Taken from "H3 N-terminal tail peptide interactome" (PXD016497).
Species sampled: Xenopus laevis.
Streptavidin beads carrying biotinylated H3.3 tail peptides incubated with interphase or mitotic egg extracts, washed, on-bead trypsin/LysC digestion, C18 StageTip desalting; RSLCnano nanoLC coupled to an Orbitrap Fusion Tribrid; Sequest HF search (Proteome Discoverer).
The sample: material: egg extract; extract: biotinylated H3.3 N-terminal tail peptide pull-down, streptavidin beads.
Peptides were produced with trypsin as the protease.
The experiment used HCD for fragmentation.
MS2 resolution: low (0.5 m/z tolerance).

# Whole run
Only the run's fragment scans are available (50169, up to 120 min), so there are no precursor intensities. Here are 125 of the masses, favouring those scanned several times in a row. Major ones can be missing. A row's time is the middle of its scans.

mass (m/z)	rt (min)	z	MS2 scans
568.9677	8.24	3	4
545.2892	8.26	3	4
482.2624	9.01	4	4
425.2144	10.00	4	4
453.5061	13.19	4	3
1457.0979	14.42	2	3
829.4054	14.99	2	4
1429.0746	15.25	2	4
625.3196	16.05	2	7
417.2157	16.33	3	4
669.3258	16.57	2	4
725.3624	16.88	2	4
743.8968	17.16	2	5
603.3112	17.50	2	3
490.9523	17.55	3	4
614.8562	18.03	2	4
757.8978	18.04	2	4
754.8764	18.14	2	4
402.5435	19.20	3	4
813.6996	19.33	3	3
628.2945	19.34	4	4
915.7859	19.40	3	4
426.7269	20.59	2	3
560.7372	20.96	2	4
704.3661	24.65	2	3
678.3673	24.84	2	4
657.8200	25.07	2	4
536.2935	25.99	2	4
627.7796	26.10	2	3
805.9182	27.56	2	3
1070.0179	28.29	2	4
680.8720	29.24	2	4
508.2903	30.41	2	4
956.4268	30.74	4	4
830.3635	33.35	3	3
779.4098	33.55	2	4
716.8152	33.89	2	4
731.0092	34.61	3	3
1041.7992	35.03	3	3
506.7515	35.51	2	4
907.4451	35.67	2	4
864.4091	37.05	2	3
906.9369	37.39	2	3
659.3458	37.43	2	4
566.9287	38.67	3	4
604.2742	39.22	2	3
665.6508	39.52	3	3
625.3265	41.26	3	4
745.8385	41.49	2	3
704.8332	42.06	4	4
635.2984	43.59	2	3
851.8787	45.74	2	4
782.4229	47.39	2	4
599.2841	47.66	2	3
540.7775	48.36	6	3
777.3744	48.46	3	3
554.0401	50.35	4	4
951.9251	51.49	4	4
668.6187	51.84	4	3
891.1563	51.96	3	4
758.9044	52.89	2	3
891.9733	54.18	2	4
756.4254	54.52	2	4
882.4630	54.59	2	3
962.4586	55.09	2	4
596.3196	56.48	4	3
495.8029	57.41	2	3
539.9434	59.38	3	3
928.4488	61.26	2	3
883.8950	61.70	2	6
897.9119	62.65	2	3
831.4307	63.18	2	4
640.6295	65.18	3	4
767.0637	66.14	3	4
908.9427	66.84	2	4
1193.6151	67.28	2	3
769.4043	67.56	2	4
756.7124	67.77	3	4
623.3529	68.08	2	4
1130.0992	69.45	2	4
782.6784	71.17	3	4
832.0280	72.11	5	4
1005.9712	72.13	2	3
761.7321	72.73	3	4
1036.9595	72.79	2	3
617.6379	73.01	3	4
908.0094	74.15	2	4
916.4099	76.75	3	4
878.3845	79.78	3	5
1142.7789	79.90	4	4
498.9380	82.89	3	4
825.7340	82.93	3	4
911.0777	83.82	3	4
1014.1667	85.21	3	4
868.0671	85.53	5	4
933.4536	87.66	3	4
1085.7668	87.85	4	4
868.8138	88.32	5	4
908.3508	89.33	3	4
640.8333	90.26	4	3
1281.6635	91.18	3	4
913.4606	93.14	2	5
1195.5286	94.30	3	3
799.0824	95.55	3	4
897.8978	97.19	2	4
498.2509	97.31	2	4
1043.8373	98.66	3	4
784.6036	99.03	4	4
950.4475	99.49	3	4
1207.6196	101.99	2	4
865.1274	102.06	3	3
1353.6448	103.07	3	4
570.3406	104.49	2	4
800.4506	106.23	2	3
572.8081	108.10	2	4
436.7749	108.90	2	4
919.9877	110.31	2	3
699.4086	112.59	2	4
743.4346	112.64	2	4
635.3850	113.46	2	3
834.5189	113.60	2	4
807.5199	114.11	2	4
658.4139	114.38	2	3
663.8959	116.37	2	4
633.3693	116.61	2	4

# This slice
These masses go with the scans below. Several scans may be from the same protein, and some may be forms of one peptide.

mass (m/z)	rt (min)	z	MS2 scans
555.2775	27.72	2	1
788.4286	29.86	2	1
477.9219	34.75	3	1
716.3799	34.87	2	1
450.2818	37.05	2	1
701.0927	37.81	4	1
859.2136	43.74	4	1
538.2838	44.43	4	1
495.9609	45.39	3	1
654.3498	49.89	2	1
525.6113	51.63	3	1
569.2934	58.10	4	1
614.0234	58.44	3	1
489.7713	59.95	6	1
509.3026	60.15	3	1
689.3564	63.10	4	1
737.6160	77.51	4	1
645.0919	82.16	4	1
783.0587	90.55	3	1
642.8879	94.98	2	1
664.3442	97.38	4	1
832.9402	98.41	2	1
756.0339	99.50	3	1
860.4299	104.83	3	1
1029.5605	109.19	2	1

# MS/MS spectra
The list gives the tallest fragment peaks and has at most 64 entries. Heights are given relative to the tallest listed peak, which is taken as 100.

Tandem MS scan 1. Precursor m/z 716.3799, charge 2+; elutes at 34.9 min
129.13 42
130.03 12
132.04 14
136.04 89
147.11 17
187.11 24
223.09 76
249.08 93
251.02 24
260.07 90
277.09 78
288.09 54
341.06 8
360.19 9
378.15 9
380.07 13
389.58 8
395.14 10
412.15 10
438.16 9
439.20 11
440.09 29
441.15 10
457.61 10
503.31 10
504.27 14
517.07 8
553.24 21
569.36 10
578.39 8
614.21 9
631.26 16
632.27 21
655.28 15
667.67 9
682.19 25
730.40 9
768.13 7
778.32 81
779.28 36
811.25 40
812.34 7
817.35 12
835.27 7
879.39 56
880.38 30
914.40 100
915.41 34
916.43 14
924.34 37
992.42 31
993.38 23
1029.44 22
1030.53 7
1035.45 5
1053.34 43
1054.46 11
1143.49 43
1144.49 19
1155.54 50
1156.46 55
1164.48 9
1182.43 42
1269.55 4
Peptide: YLYLTPQDYKK
P(correct): 99%
Labelled peaks: 129.13 y1-H2O; 147.11 y1; 249.08 a2; 277.09 b2; 341.06 y5^2+; 389.58 y6^2+; 412.15 a3; 438.16 y3; 440.09 b3; 441.15 b3 iso1; 553.24 y4 or b4; 569.36 y9-H2O^2+; 578.39 y9^2+; 778.32 y6; 779.28 y6 iso1; 879.39 y7; 880.38 y7 iso1; 992.42 y8; 993.38 y8 iso1; 1155.54 y9

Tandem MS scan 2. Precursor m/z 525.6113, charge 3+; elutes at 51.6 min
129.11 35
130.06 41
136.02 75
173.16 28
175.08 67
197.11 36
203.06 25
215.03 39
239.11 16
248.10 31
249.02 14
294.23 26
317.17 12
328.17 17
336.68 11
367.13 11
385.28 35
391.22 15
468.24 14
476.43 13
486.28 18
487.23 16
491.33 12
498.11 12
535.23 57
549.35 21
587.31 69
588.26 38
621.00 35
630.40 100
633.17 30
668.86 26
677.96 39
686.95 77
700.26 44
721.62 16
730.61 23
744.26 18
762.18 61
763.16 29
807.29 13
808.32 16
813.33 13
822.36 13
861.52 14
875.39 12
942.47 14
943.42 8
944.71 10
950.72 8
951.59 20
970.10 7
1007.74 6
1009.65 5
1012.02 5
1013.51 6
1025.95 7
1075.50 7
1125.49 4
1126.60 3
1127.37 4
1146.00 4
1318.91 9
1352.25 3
Peptide: DSIDRLIEFTHTK
P(correct): 99%
Labelled peaks: 129.11 y1-H2O; 175.08 a2; 203.06 b2; 248.10 y2; 294.23 b5^2+; 317.17 y5^2+; 367.13 y3-H2O; 385.28 y3; 468.24 y4-H2O; 486.28 y4; 587.31 b5; 630.40 y10^2+; 633.17 y5; 686.95 y11^2+; 700.26 b6; 730.61 y12^2+; 762.18 y6; 763.16 y6 iso1; 813.33 b7; 875.39 y7; 942.47 b8; 943.42 b8 iso1

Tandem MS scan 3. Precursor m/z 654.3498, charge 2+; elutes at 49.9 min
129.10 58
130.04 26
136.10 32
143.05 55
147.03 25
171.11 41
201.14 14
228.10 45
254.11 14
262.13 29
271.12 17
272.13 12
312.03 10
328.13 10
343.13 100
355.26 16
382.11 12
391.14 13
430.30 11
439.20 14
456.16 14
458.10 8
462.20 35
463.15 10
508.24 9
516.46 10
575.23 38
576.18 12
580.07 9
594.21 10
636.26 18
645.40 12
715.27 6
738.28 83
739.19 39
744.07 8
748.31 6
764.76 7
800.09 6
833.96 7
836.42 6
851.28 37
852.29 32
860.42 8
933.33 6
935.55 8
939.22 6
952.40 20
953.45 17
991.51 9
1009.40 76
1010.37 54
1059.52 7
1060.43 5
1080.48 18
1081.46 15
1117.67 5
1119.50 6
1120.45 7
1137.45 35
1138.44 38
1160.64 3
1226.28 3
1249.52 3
Peptide: GLGAGTLYIAESR
P(correct): 99%
Labelled peaks: 136.10 Imm-Y; 143.05 a2; 171.11 b2; 228.10 b3; 262.13 y2; 271.12 a4; 328.13 a5; 391.14 y3; 439.20 b6-H2O; 462.20 y4; 463.15 y4 iso1; 575.23 y5; 576.18 y5 iso1; 645.40 precursor-H2O^2+; 715.27 b8-H2O; 738.28 y6; 739.19 y6 iso1; 851.28 y7; 952.40 y8; 991.51 y9-H2O; 1009.40 y9; 1010.37 y9 iso1; 1080.48 y10; 1081.46 y10 iso1; 1119.50 y11-H2O; 1120.45 y11-NH3; 1137.45 y11

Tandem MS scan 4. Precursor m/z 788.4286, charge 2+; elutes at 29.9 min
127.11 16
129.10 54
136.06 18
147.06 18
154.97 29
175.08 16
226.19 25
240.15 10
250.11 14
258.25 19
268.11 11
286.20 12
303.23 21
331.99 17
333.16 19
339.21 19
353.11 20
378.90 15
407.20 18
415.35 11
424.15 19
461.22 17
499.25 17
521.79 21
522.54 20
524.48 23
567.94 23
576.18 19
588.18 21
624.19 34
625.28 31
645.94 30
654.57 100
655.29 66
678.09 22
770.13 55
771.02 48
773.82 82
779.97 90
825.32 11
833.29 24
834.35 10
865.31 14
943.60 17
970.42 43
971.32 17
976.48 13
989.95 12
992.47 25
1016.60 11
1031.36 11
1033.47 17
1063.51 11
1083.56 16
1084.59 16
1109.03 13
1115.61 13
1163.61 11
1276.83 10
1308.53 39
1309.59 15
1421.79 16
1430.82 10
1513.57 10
Peptide: GPLPQIHSTALQGEK
P(correct): 99%
Labelled peaks: 127.11 a2; 129.10 y1-H2O; 147.06 y1; 154.97 b2; 240.15 a3; 250.11 b3-H2O; 268.11 b3; 333.16 y3; 461.22 y4; 588.18 b6-H2O; 654.57 y12^2+; 833.29 y8; 834.35 y8 iso1; 970.42 y9; 971.32 y9 iso1; 1083.56 y10; 1115.61 b11; 1308.53 y12; 1309.59 y12 iso1; 1421.79 y13

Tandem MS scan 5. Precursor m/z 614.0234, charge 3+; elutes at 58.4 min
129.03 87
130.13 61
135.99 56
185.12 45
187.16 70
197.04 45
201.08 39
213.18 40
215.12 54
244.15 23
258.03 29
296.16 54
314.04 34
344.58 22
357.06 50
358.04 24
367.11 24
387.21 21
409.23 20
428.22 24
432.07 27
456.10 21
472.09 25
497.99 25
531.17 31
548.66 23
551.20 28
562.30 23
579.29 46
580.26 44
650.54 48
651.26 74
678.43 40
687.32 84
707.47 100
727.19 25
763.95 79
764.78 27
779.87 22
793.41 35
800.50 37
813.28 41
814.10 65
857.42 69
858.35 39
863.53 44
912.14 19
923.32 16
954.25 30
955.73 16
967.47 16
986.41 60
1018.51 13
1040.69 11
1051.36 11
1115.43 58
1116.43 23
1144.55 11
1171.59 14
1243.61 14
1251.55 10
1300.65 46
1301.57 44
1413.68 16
Peptide: ITVIIGKEEGLGVENLR
P(correct): 99%
Labelled peaks: 187.16 a2; 197.04 b2-H2O; 215.12 b2; 296.16 b3-H2O; 314.04 b3; 409.23 b4-H2O; 428.22 b8^2+ or y12-H2O^3+; 472.09 y13^3+; 531.17 y4; 579.29 b6-H2O; 651.26 y12^2+; 687.32 y6; 707.47 y13^2+; 763.95 y14^2+; 800.50 y7; 813.28 y15^2+; 857.42 y8; 858.35 y8 iso1; 986.41 y9; 1040.69 b10; 1115.43 y10; 1116.43 y10 iso1; 1243.61 y11; 1300.65 y12; 1301.57 y12 iso1; 1413.68 y13

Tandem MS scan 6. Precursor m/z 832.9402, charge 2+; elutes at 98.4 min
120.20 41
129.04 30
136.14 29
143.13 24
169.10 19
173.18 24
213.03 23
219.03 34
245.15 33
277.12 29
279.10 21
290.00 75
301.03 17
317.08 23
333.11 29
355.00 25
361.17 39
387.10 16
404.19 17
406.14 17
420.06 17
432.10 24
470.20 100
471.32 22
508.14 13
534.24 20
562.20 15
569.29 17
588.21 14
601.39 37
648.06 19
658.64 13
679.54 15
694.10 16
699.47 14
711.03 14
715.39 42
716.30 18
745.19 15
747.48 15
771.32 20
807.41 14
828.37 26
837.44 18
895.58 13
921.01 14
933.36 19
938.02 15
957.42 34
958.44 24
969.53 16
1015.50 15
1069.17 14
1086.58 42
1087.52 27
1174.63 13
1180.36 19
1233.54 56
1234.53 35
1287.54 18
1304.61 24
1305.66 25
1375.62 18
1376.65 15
Peptide: AAFAAFEEINMPLLK
P(correct): 99%
Labelled peaks: 120.20 Imm-F; 129.04 y1-H2O; 143.13 b2; 290.00 b3; 333.11 a4; 361.17 b4; 404.19 a5; 432.10 b5; 470.20 y4; 471.32 y4 iso1; 601.39 y5; 715.39 y6; 716.30 y6 iso1; 828.37 y7; 837.44 b8; 957.42 y8; 958.44 y8 iso1; 1086.58 y9; 1087.52 y9 iso1; 1233.54 y10; 1234.53 y10 iso1; 1287.54 y11-NH3; 1304.61 y11; 1375.62 y12; 1376.65 y12 iso1

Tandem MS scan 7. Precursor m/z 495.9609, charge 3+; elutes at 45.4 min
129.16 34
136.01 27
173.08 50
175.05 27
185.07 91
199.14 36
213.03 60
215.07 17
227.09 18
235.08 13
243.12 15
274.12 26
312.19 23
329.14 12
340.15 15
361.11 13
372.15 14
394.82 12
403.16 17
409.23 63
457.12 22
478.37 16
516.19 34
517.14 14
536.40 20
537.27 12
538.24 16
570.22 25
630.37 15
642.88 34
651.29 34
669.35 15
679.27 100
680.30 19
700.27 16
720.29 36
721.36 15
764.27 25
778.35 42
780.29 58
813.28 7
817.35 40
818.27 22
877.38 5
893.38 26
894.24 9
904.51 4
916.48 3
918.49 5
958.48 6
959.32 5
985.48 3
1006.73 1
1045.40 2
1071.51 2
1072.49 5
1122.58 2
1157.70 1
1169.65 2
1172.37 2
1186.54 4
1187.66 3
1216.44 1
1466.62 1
Peptide: KTNLIVPPEIYAK
P(correct): 99%
Labelled peaks: 129.16 y1-H2O; 136.01 Imm-Y; 173.08 b3^2+; 213.03 b2-NH3; 312.19 y5^2+; 361.11 y6^2+; 409.23 y7^2+; 457.12 b4; 570.22 b5; 651.29 b6-H2O; 669.35 b6; 679.27 y12^2+; 720.29 y6; 721.36 y6 iso1; 817.35 y7; 818.27 y7 iso1; 916.48 y8

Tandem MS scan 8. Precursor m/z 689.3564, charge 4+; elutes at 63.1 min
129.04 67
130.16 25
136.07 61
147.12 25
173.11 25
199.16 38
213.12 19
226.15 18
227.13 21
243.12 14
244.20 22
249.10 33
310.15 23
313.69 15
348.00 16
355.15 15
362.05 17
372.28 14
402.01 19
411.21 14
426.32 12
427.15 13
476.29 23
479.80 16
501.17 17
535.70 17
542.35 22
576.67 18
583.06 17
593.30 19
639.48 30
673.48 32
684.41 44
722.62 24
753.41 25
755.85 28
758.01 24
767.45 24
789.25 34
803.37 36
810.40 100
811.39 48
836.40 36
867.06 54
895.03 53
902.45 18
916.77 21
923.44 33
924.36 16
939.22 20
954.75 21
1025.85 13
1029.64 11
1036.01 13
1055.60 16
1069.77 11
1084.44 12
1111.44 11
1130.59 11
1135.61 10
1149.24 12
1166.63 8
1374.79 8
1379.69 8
Peptide: M[Oxidation]TLKSPEYPDGRDIIVIGNDITYK
P(correct): 99%
Labelled peaks: 129.04 y1-H2O; 136.07 Imm-Y; 147.12 y1; 249.10 b2; 310.15 y2; 362.05 b3; 411.21 y3; 639.48 y5; 673.48 y12-H2O^2+; 753.41 y6; 755.85 y20^3+; 789.25 y14^2+; 803.37 b7; 810.40 y7; 811.39 y7 iso1; 836.40 y22^3+; 867.06 b15^2+; 895.03 y16^2+; 916.77 b16^2+; 923.44 y8; 924.36 y8 iso1; 1135.61 y10; 1374.79 b12-NH3

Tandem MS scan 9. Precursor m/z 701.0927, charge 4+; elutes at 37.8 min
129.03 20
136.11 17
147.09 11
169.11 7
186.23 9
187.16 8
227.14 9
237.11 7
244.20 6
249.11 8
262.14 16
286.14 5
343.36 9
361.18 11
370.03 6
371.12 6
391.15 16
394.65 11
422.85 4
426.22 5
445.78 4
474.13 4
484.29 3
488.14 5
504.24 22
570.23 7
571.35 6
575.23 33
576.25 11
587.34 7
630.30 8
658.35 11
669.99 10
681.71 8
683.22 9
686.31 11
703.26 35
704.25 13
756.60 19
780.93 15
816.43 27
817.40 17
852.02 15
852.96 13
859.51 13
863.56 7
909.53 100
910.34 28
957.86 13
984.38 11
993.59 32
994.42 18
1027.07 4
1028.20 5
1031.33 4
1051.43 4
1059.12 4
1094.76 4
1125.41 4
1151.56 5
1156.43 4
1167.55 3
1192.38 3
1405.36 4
Peptide: LANVHQATSEN[Deamidated]HEQAADPAIQALESR
P(correct): 55%
Alternatives: LANVHQATSENHEQ[Deamidated]AADPAIQALESR (prob. 10%); LAN[Deamidated]VHQATSENHEQAADPAIQALESR (prob. 10%); LANVHQ[Deamidated]ATSENHEQAADPAIQALESR (prob. 5%)
Too few site-determining ions to place the modification firmly.
Labelled peaks (best match): 244.20 y2-H2O; 262.14 y2; 391.15 y3; 504.24 y4; 575.23 y5; 576.25 y5 iso1; 686.31 y6-NH3; 703.26 y6; 704.25 y6 iso1; 756.60 y21^3+; 780.93 b14^2+; 816.43 y7; 852.02 b16^2+; 909.53 b17^2+; 957.86 b18^2+; 993.59 b19^2+; 1051.43 b10

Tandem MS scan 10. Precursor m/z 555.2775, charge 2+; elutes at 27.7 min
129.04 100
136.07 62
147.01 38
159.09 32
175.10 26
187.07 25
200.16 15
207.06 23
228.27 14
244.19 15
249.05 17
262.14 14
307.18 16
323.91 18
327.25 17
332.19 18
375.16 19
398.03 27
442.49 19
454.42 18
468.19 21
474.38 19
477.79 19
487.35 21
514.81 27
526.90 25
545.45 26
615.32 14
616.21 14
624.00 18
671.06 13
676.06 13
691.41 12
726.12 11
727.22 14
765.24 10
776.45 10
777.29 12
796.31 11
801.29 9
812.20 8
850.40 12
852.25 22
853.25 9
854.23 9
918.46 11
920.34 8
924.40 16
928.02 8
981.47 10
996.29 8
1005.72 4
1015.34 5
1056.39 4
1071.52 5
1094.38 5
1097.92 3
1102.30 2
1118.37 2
Peptide: GAEGSSFVIDK
P(correct): 98%
Labelled peaks: 129.04 b2; 147.01 y1; 262.14 y2; 375.16 y3; 474.38 y4; 526.90 y10^2+; 852.25 y8; 853.25 y8 iso1; 981.47 y9

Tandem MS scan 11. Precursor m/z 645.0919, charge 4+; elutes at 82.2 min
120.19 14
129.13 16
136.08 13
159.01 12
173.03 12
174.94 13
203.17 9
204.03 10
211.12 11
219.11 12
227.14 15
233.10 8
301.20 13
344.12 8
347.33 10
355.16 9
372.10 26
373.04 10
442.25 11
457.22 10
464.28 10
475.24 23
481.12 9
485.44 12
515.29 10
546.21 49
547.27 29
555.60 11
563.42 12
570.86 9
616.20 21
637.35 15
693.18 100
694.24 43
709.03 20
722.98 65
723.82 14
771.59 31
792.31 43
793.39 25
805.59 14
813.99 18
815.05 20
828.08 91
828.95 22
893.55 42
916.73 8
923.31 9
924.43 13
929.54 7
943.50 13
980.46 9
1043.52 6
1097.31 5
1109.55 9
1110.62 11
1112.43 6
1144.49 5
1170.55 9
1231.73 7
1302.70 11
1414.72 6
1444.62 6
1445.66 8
Peptide: TAQAIKDFNREGLPLMVFANWR
P(correct): 99%
Labelled peaks: 159.01 Imm-W; 173.03 b2; 174.94 y1; 301.20 b3; 344.12 y2-NH3 or a4; 347.33 y5^2+; 355.16 b4-NH3; 372.10 b4; 457.22 a5 or y3-H2O; 475.24 y3; 546.21 y4; 693.18 y5; 694.24 y5 iso1; 722.98 b13^2+; 771.59 b14^2+; 792.31 y6; 793.39 y6 iso1; 828.08 b15^2+; 893.55 b16^2+; 923.31 y7; 943.50 b17^2+; 1109.55 b20^2+; 1414.72 y12-H2O; 1444.62 b13

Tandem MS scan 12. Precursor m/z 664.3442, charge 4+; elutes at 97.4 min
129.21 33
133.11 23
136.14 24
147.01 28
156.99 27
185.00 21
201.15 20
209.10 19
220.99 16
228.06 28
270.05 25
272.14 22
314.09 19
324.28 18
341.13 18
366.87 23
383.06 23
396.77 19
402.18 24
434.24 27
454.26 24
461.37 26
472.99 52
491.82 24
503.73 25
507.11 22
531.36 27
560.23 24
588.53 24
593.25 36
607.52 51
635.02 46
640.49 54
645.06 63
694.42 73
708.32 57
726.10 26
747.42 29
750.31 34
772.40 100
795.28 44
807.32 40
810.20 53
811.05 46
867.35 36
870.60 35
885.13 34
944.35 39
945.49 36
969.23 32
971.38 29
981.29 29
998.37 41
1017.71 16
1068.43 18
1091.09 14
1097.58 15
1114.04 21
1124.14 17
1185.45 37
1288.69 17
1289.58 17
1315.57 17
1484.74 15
Peptide: VQAERPDAMLGVVCGALHVADVTFR
P(correct): 99%
Labelled peaks: 156.99 y1-H2O; 228.06 b2; 341.13 b6^2+; 434.24 b8^2+; 593.25 y11^2+; 645.06 y12^2+; 694.42 y13^2+; 708.32 y6; 772.40 y15^2+; 807.32 y7; 867.35 b8; 944.35 y8; 981.29 b9-NH3; 998.37 b9; 1114.04 y21^2+; 1185.45 y11; 1288.69 y12

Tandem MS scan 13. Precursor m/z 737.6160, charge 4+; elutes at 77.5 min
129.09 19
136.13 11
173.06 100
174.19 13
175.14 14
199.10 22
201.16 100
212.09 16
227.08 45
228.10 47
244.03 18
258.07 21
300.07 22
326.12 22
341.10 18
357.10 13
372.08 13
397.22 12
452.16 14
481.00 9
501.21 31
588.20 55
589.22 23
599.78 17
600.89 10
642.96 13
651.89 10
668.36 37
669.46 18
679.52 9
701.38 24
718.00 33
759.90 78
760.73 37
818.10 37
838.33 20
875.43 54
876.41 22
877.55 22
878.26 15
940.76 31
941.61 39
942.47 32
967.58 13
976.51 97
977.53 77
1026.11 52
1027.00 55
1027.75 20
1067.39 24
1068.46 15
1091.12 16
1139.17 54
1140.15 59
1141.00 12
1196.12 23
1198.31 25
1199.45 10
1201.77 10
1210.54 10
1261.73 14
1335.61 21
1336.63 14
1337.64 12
Peptide: SLVQENPEVAMDSIVHMTQHISPTQR
P(correct): 99%
Labelled peaks: 173.06 a2; 175.14 y1; 201.16 b2; 300.07 b3; 501.21 y4; 588.20 y5; 589.22 y5 iso1; 599.78 y10^2+ or b11^2+; 668.36 y11^2+; 701.38 y6; 718.00 y12^2+; 759.90 y20^3+; 818.10 y14^2+; 838.33 y7; 875.43 y15^2+ or b16^2+; 940.76 y16^2+ or b17^2+; 967.58 y17-H2O^2+; 976.51 y17^2+; 1026.11 y18^2+; 1067.39 y9 or b10; 1139.17 y20^2+; 1196.12 y21^2+; 1198.31 y10 or b11; 1335.61 y11; 1336.63 y11 iso1

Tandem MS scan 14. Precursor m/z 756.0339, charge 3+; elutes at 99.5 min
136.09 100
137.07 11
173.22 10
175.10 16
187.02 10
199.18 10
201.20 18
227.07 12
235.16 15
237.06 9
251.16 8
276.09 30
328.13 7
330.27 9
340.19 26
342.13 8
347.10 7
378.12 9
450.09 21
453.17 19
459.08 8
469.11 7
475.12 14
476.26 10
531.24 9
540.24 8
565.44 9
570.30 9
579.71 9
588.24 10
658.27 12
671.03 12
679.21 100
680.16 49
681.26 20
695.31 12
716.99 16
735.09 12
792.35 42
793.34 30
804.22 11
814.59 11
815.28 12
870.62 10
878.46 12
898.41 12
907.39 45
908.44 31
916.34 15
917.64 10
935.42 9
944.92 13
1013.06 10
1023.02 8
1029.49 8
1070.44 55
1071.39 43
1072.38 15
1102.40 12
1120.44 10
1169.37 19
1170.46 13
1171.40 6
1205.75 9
Peptide: FQAQSLGTTYVYDIPEMFR
P(correct): 98%
Labelled peaks: 136.09 Imm-Y; 175.10 y1; 227.07 y3^2+; 276.09 b2; 340.19 y5^2+; 347.10 b3; 453.17 y3; 475.12 b4; 540.24 b10-H2O^2+; 679.21 y5; 680.16 y5 iso1; 792.35 y6; 815.28 b8-H2O; 898.41 b16-H2O^2+; 907.39 y7; 908.44 y7 iso1; 1070.44 y8; 1071.39 y8 iso1; 1169.37 y9; 1170.46 y9 iso1

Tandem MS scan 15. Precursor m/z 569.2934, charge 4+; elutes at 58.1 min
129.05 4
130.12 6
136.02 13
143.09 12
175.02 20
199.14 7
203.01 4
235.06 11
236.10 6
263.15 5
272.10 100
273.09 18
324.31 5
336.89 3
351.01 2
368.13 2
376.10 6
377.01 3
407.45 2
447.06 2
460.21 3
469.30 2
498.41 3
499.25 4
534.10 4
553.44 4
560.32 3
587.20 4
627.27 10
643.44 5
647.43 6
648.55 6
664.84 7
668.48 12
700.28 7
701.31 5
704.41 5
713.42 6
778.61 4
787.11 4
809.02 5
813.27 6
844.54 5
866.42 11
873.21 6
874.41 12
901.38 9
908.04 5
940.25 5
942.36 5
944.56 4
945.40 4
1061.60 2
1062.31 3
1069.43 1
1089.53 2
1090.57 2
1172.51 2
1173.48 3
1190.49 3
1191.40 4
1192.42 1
Relative to scan 2, this peptide measures about 699.33 Da heavier. The peaks in common include scan 2's b2, b5 and b8.
Peptide: DSIDRLIEFTHTKAPYDPR
P(correct): 99%
Labelled peaks: 136.02 Imm-Y; 175.02 y1; 203.01 b2; 272.10 y2; 587.20 b5; 668.48 b17^3+; 844.54 y14^2+; 942.36 b8; 944.56 b16^2+; 1089.53 b9; 1172.51 b10-H2O; 1173.48 b10-NH3; 1190.49 b10

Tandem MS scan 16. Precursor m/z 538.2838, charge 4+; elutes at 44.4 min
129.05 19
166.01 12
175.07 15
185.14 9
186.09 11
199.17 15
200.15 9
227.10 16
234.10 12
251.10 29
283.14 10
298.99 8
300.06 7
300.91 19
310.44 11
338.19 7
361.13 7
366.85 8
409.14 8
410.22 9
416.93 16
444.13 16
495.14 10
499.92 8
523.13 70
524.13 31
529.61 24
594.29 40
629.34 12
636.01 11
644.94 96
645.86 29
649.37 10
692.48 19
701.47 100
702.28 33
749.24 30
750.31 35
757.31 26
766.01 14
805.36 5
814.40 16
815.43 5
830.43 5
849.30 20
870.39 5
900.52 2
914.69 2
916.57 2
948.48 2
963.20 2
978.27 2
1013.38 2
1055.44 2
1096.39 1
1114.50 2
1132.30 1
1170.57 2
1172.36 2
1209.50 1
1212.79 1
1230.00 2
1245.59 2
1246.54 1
Peptide: IHSANPELTDGQIQAMLRR
P(correct): 99%
Labelled peaks: 166.01 y2^2+; 175.07 y1; 251.10 b2; 310.44 b6^2+; 338.19 b3; 409.14 b4; 444.13 y3; 495.14 a5; 523.13 b5; 524.13 b5 iso1; 594.29 y10^2+; 629.34 y5-NH3; 644.94 y11^2+; 692.48 y12-H2O^2+; 701.47 y12^2+; 749.24 b7; 757.31 y6-NH3 or y13-NH3^2+; 766.01 y13^2+; 805.36 y14-H2O^2+; 814.40 y14^2+; 870.39 y7-NH3

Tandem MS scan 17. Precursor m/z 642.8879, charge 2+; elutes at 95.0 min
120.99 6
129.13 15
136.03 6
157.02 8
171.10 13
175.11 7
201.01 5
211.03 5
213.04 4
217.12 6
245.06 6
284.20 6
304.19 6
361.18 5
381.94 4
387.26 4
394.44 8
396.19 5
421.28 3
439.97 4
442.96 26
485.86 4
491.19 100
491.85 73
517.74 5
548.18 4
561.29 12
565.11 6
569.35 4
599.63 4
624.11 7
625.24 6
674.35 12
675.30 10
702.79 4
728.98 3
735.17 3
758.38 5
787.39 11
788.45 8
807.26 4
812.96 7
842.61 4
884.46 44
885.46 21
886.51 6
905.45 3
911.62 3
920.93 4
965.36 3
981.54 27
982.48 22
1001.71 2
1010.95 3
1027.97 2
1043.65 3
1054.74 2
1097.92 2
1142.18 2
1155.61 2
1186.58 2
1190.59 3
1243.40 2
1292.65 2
Peptide: VGFPPLLSIVSR
P(correct): 99%
Labelled peaks: 129.13 a2; 175.11 y1; 245.06 y2-NH3; 304.19 b3; 361.18 y3; 442.96 y8^2+; 491.19 y9^2+; 561.29 y5; 674.35 y6; 787.39 y7; 884.46 y8; 885.46 y8 iso1; 981.54 y9

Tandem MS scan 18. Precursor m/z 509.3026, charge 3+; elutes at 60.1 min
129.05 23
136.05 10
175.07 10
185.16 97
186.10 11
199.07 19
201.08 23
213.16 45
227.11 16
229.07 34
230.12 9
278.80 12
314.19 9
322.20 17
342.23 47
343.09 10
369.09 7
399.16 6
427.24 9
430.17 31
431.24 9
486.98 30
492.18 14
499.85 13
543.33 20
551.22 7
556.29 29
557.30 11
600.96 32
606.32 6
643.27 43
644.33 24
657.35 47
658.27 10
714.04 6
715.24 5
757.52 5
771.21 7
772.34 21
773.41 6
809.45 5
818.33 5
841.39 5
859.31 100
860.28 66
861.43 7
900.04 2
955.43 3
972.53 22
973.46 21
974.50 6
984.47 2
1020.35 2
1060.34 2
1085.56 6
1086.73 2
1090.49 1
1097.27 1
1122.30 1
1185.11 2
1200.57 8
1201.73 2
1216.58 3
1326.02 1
Peptide: VILDLISESPVKGR
P(correct): 99%
Labelled peaks: 175.07 y1; 185.16 a2; 213.16 b2; 278.80 y5^2+; 322.20 y6^2+; 342.23 y3-H2O; 430.17 y8^2+; 486.98 y9^2+; 543.33 y10^2+; 556.29 y5; 557.30 y5 iso1; 600.96 y11^2+; 643.27 y6; 657.35 y12^2+; 714.04 y13^2+; 772.34 y7; 773.41 y7 iso1; 841.39 y8-H2O; 859.31 y8; 860.28 y8 iso1; 955.43 y9-NH3; 972.53 y9; 1085.56 y10; 1086.73 y10 iso1; 1200.57 y11; 1201.73 y11 iso1

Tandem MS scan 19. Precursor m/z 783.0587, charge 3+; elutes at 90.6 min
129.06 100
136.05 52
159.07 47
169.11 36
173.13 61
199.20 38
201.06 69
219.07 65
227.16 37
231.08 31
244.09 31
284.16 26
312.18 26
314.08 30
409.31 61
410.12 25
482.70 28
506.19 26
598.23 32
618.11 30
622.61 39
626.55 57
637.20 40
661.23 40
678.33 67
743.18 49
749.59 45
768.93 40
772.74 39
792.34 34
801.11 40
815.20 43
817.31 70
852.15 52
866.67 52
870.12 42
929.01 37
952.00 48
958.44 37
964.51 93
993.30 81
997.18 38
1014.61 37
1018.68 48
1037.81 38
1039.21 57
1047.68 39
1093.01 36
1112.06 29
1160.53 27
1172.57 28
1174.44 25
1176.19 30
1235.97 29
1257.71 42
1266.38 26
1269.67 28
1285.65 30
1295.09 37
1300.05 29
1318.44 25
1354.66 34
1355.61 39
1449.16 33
Peptide: EDSWSLFKPPPVFPVDNSSAK
P(correct): 90%
Labelled peaks: 129.06 y1-H2O; 159.07 Imm-W; 409.31 y8^2+; 482.70 y9^2+; 506.19 y5; 678.33 y13^2+; 817.31 y8; 964.51 y9; 993.30 b8; 1160.53 y11; 1257.71 y12; 1354.66 y13

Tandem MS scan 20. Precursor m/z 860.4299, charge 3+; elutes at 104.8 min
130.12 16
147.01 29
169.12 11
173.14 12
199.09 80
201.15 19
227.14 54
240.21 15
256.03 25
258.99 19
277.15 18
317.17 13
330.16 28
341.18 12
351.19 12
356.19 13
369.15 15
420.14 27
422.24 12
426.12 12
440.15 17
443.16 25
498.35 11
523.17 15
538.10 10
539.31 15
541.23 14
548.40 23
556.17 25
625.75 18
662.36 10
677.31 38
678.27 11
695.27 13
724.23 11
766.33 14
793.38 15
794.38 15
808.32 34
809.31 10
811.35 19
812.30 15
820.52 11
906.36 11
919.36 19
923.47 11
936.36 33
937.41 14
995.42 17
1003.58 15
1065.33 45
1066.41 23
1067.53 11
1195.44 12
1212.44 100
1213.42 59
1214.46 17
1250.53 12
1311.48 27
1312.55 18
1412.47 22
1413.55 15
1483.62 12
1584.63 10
Peptide: IIEEAPASIATATVFEQMEQCAVK
P(correct): 99%
Labelled peaks: 147.01 y1; 199.09 a2; 227.14 b2; 317.17 y3; 356.19 b3; 420.14 y4; 498.35 b10^2+; 556.17 b5; 625.75 b13-H2O^2+; 677.31 y6; 678.27 y6 iso1; 724.23 b7; 808.32 y7; 809.31 y7 iso1; 811.35 b8; 906.36 b9-H2O; 919.36 y8-NH3 or y17-H2O^2+; 936.36 y8; 937.41 y8 iso1; 995.42 b10; 1003.58 y19-H2O^2+; 1065.33 y9; 1066.41 y9 iso1; 1195.44 y10-NH3; 1212.44 y10; 1213.42 y10 iso1; 1311.48 y11; 1312.55 y11 iso1; 1412.47 y12; 1413.55 y12 iso1; 1483.62 y13; 1584.63 y14

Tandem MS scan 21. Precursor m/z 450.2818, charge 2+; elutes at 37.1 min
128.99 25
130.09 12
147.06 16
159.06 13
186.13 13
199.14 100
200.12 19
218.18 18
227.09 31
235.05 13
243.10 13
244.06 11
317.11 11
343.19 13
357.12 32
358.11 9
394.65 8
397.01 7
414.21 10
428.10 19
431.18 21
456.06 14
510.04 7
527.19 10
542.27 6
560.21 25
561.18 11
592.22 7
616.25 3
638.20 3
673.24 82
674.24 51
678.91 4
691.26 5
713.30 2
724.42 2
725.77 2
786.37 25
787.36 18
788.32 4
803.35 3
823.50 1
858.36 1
Peptide: LLLENVAK
P(correct): 99%
Labelled peaks: 128.99 y1-H2O; 147.06 y1; 199.14 a2; 218.18 y2; 227.09 b2; 317.11 y3; 414.21 y4-NH3; 431.18 y4; 542.27 y5-H2O; 560.21 y5; 561.18 y5 iso1; 673.24 y6; 786.37 y7

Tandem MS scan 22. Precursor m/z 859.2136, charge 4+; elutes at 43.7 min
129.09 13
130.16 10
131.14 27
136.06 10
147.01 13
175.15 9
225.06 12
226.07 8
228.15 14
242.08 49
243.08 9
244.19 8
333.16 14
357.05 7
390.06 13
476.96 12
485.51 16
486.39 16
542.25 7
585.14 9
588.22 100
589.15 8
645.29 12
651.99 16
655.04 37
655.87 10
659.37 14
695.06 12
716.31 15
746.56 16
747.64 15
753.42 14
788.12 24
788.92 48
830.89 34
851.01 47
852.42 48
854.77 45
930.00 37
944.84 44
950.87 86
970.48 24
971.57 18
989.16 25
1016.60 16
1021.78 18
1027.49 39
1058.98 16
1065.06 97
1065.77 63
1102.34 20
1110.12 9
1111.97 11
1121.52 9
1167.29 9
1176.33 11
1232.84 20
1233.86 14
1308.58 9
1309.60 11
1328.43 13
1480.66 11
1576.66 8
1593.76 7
Against scan 4, this peptide measures about 1857.98 Da heavier. Shared peaks include scan 4's y1, y3, y9, y12 and y12^2+.
Peptide: LQLDDPSRVQQAELHKGPLPQIHSTALQGEK
P(correct): 99%
Labelled peaks: 129.09 y1-H2O; 147.01 y1; 225.06 b2-NH3; 242.08 b2; 333.16 y3; 542.25 y10^2+; 585.14 b5; 645.29 y6; 655.04 y12^2+; 695.06 y19^3+; 746.56 y7; 788.92 y15^2+; 852.42 y16^2+; 854.77 precursor-H2O^4+; 930.00 b16^2+; 950.87 y26^3+; 970.48 y9; 971.57 y9 iso1; 989.16 y27^3+; 1027.49 y28^3+; 1065.06 y29^3+; 1111.97 b20^2+; 1167.29 b21-H2O^2+; 1176.33 b21^2+; 1232.84 b22^2+; 1308.58 y12; 1480.66 b13; 1593.76 b14

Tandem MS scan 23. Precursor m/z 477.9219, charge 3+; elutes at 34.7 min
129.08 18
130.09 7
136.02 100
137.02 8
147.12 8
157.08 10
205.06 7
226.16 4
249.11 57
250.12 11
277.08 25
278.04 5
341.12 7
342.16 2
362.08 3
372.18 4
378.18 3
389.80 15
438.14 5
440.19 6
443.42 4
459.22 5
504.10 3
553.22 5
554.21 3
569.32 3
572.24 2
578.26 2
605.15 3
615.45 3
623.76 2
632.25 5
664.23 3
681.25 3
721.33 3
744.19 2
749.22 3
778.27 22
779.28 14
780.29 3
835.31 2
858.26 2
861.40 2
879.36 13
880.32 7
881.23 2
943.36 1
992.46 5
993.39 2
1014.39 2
Same neutral mass as scan 1, in a different charge state and at about the same time. Shared peaks include that scan's b2, y1, y3, y5^2+, y6, y6^2+, y8 and y9^2+.
Peptide: YLYLTPQDYKK
P(correct): 99%
Labelled peaks: 129.08 y1-H2O or y2-H2O^2+; 136.02 Imm-Y; 147.12 y1; 249.11 a2; 277.08 b2; 341.12 y5^2+; 389.80 y6^2+; 438.14 y3; 578.26 y9^2+; 664.23 y5-NH3; 681.25 y5; 778.27 y6; 779.28 y6 iso1; 879.36 y7 or b7; 992.46 y8; 993.39 y8 iso1

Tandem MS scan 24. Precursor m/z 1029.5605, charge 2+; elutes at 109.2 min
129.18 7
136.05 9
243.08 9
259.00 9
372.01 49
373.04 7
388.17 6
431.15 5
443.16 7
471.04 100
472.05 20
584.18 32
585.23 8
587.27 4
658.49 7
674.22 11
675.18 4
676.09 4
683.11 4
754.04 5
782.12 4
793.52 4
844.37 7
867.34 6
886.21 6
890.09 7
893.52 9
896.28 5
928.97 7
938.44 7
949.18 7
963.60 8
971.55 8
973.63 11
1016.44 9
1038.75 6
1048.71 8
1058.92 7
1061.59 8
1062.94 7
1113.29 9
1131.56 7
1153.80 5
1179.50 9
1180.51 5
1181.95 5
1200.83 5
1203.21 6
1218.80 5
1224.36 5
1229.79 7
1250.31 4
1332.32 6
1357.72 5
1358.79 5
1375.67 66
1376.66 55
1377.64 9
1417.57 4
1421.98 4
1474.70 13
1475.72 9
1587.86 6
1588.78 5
Peptide: [Acetyl]-AEEVIVPVYATGISAQLQK
P(correct): 99%
Labelled peaks: 136.05 Imm-Y; 243.08 b2; 372.01 b3; 373.04 b3 iso1; 388.17 y3; 443.16 a4; 471.04 b4; 472.05 b4 iso1; 584.18 b5; 585.23 b5 iso1; 587.27 y5; 674.22 y6; 675.18 y6 iso1; 683.11 b6; 844.37 y8; 1016.44 y10; 1113.29 b10; 1179.50 y11; 1180.51 y11 iso1; 1357.72 y13-H2O; 1375.67 y13; 1376.66 y13 iso1; 1474.70 y14; 1475.72 y14 iso1; 1587.86 y15; 1588.78 y15 iso1

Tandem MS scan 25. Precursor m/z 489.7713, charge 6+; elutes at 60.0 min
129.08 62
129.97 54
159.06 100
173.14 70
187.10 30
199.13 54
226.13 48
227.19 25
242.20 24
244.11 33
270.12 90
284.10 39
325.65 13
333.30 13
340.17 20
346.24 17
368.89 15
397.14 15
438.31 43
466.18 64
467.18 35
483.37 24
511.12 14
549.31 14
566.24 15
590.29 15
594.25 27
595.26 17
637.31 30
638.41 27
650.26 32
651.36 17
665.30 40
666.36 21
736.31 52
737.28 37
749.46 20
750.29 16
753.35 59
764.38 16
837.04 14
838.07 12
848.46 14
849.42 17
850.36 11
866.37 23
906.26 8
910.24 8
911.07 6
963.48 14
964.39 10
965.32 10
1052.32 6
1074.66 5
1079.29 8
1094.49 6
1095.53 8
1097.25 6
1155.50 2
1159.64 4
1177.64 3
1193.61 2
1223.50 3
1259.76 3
Peptide: RIPVQAVWAGWGHASENPKLPELLHK
P(correct): 90%
Labelled peaks: 129.08 a1 or y1-H2O; 159.06 Imm-W; 199.13 y3^2+; 270.12 b2; 284.10 y2; 333.30 b6^2+; 368.89 y6^2+; 397.14 y3; 466.18 b4; 566.24 a5; 594.25 b5; 637.31 a6; 665.30 b6; 666.36 b6 iso1; 736.31 y6; 764.38 b7; 849.42 y7; 850.36 y7 iso1; 1074.66 y9

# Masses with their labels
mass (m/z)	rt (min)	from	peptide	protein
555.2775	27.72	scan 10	GAEGSSFVIDK	nufip2.L
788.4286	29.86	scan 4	GPLPQIHSTALQGEK	acaca.S
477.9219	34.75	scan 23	YLYLTPQDYKK	acaca.S
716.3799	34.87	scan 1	YLYLTPQDYKK	acaca.S
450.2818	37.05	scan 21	LLLENVAK	acaca.S
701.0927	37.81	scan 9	LANVHQATSEN[Deamidated]HEQAADPAIQALESR (uncertain)	aimp2.L, if the peptide is right
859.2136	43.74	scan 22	LQLDDPSRVQQAELHKGPLPQIHSTALQGEK	acaca.S
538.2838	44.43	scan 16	IHSANPELTDGQIQAMLRR	a variant or close relative of acaca.S
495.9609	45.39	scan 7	KTNLIVPPEIYAK	acaca.S
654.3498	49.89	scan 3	GLGAGTLYIAESR	clns1a.L
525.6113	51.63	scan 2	DSIDRLIEFTHTK	acaca.S
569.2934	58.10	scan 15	DSIDRLIEFTHTKAPYDPR	acaca.S
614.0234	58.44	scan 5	ITVIIGKEEGLGVENLR	a variant or close relative of acaca.S
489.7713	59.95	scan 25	RIPVQAVWAGWGHASENPKLPELLHK	acaca.S
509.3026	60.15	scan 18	VILDLISESPVKGR	hnrnpk.S
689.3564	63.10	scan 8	M[Oxidation]TLKSPEYPDGRDIIVIGNDITYK	acaca.S
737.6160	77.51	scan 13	SLVQENPEVAMDSIVHMTQHISPTQR	acaca.S
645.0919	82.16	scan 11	TAQAIKDFNREGLPLMVFANWR	acaca.S
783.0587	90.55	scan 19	EDSWSLFKPPPVFPVDNSSAK	nufip2.L
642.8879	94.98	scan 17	VGFPPLLSIVSR	gemin2
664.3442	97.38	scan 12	VQAERPDAMLGVVCGALHVADVTFR	acaca.S
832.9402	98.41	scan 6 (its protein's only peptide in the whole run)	AAFAAFEEINMPLLK	ccdc124-a (rests on one peptide)
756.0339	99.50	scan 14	FQAQSLGTTYVYDIPEMFR	acaca.S
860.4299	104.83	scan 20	IIEEAPASIATATVFEQMEQCAVK	acaca.S
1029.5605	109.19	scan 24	[Acetyl]-AEEVIVPVYATGISAQLQK	Calpain-1 catalytic subunit (Q6AX93)

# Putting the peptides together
- Scans 1, 2, 4, 5, 7, 8, 11, 12, 13, 14, 15, 16, 20, 21, 22, 23 and 25: 16 peptides of acetyl-CoA carboxylase (acaca.S, A0A1L8H7I7) or of its close relatives.
- Scans 10 and 19: 2 peptides of LOC100037153 protein (nufip2.L, A2RV86). These scans cover residues 216-226 and 310-330 of its 661 residues.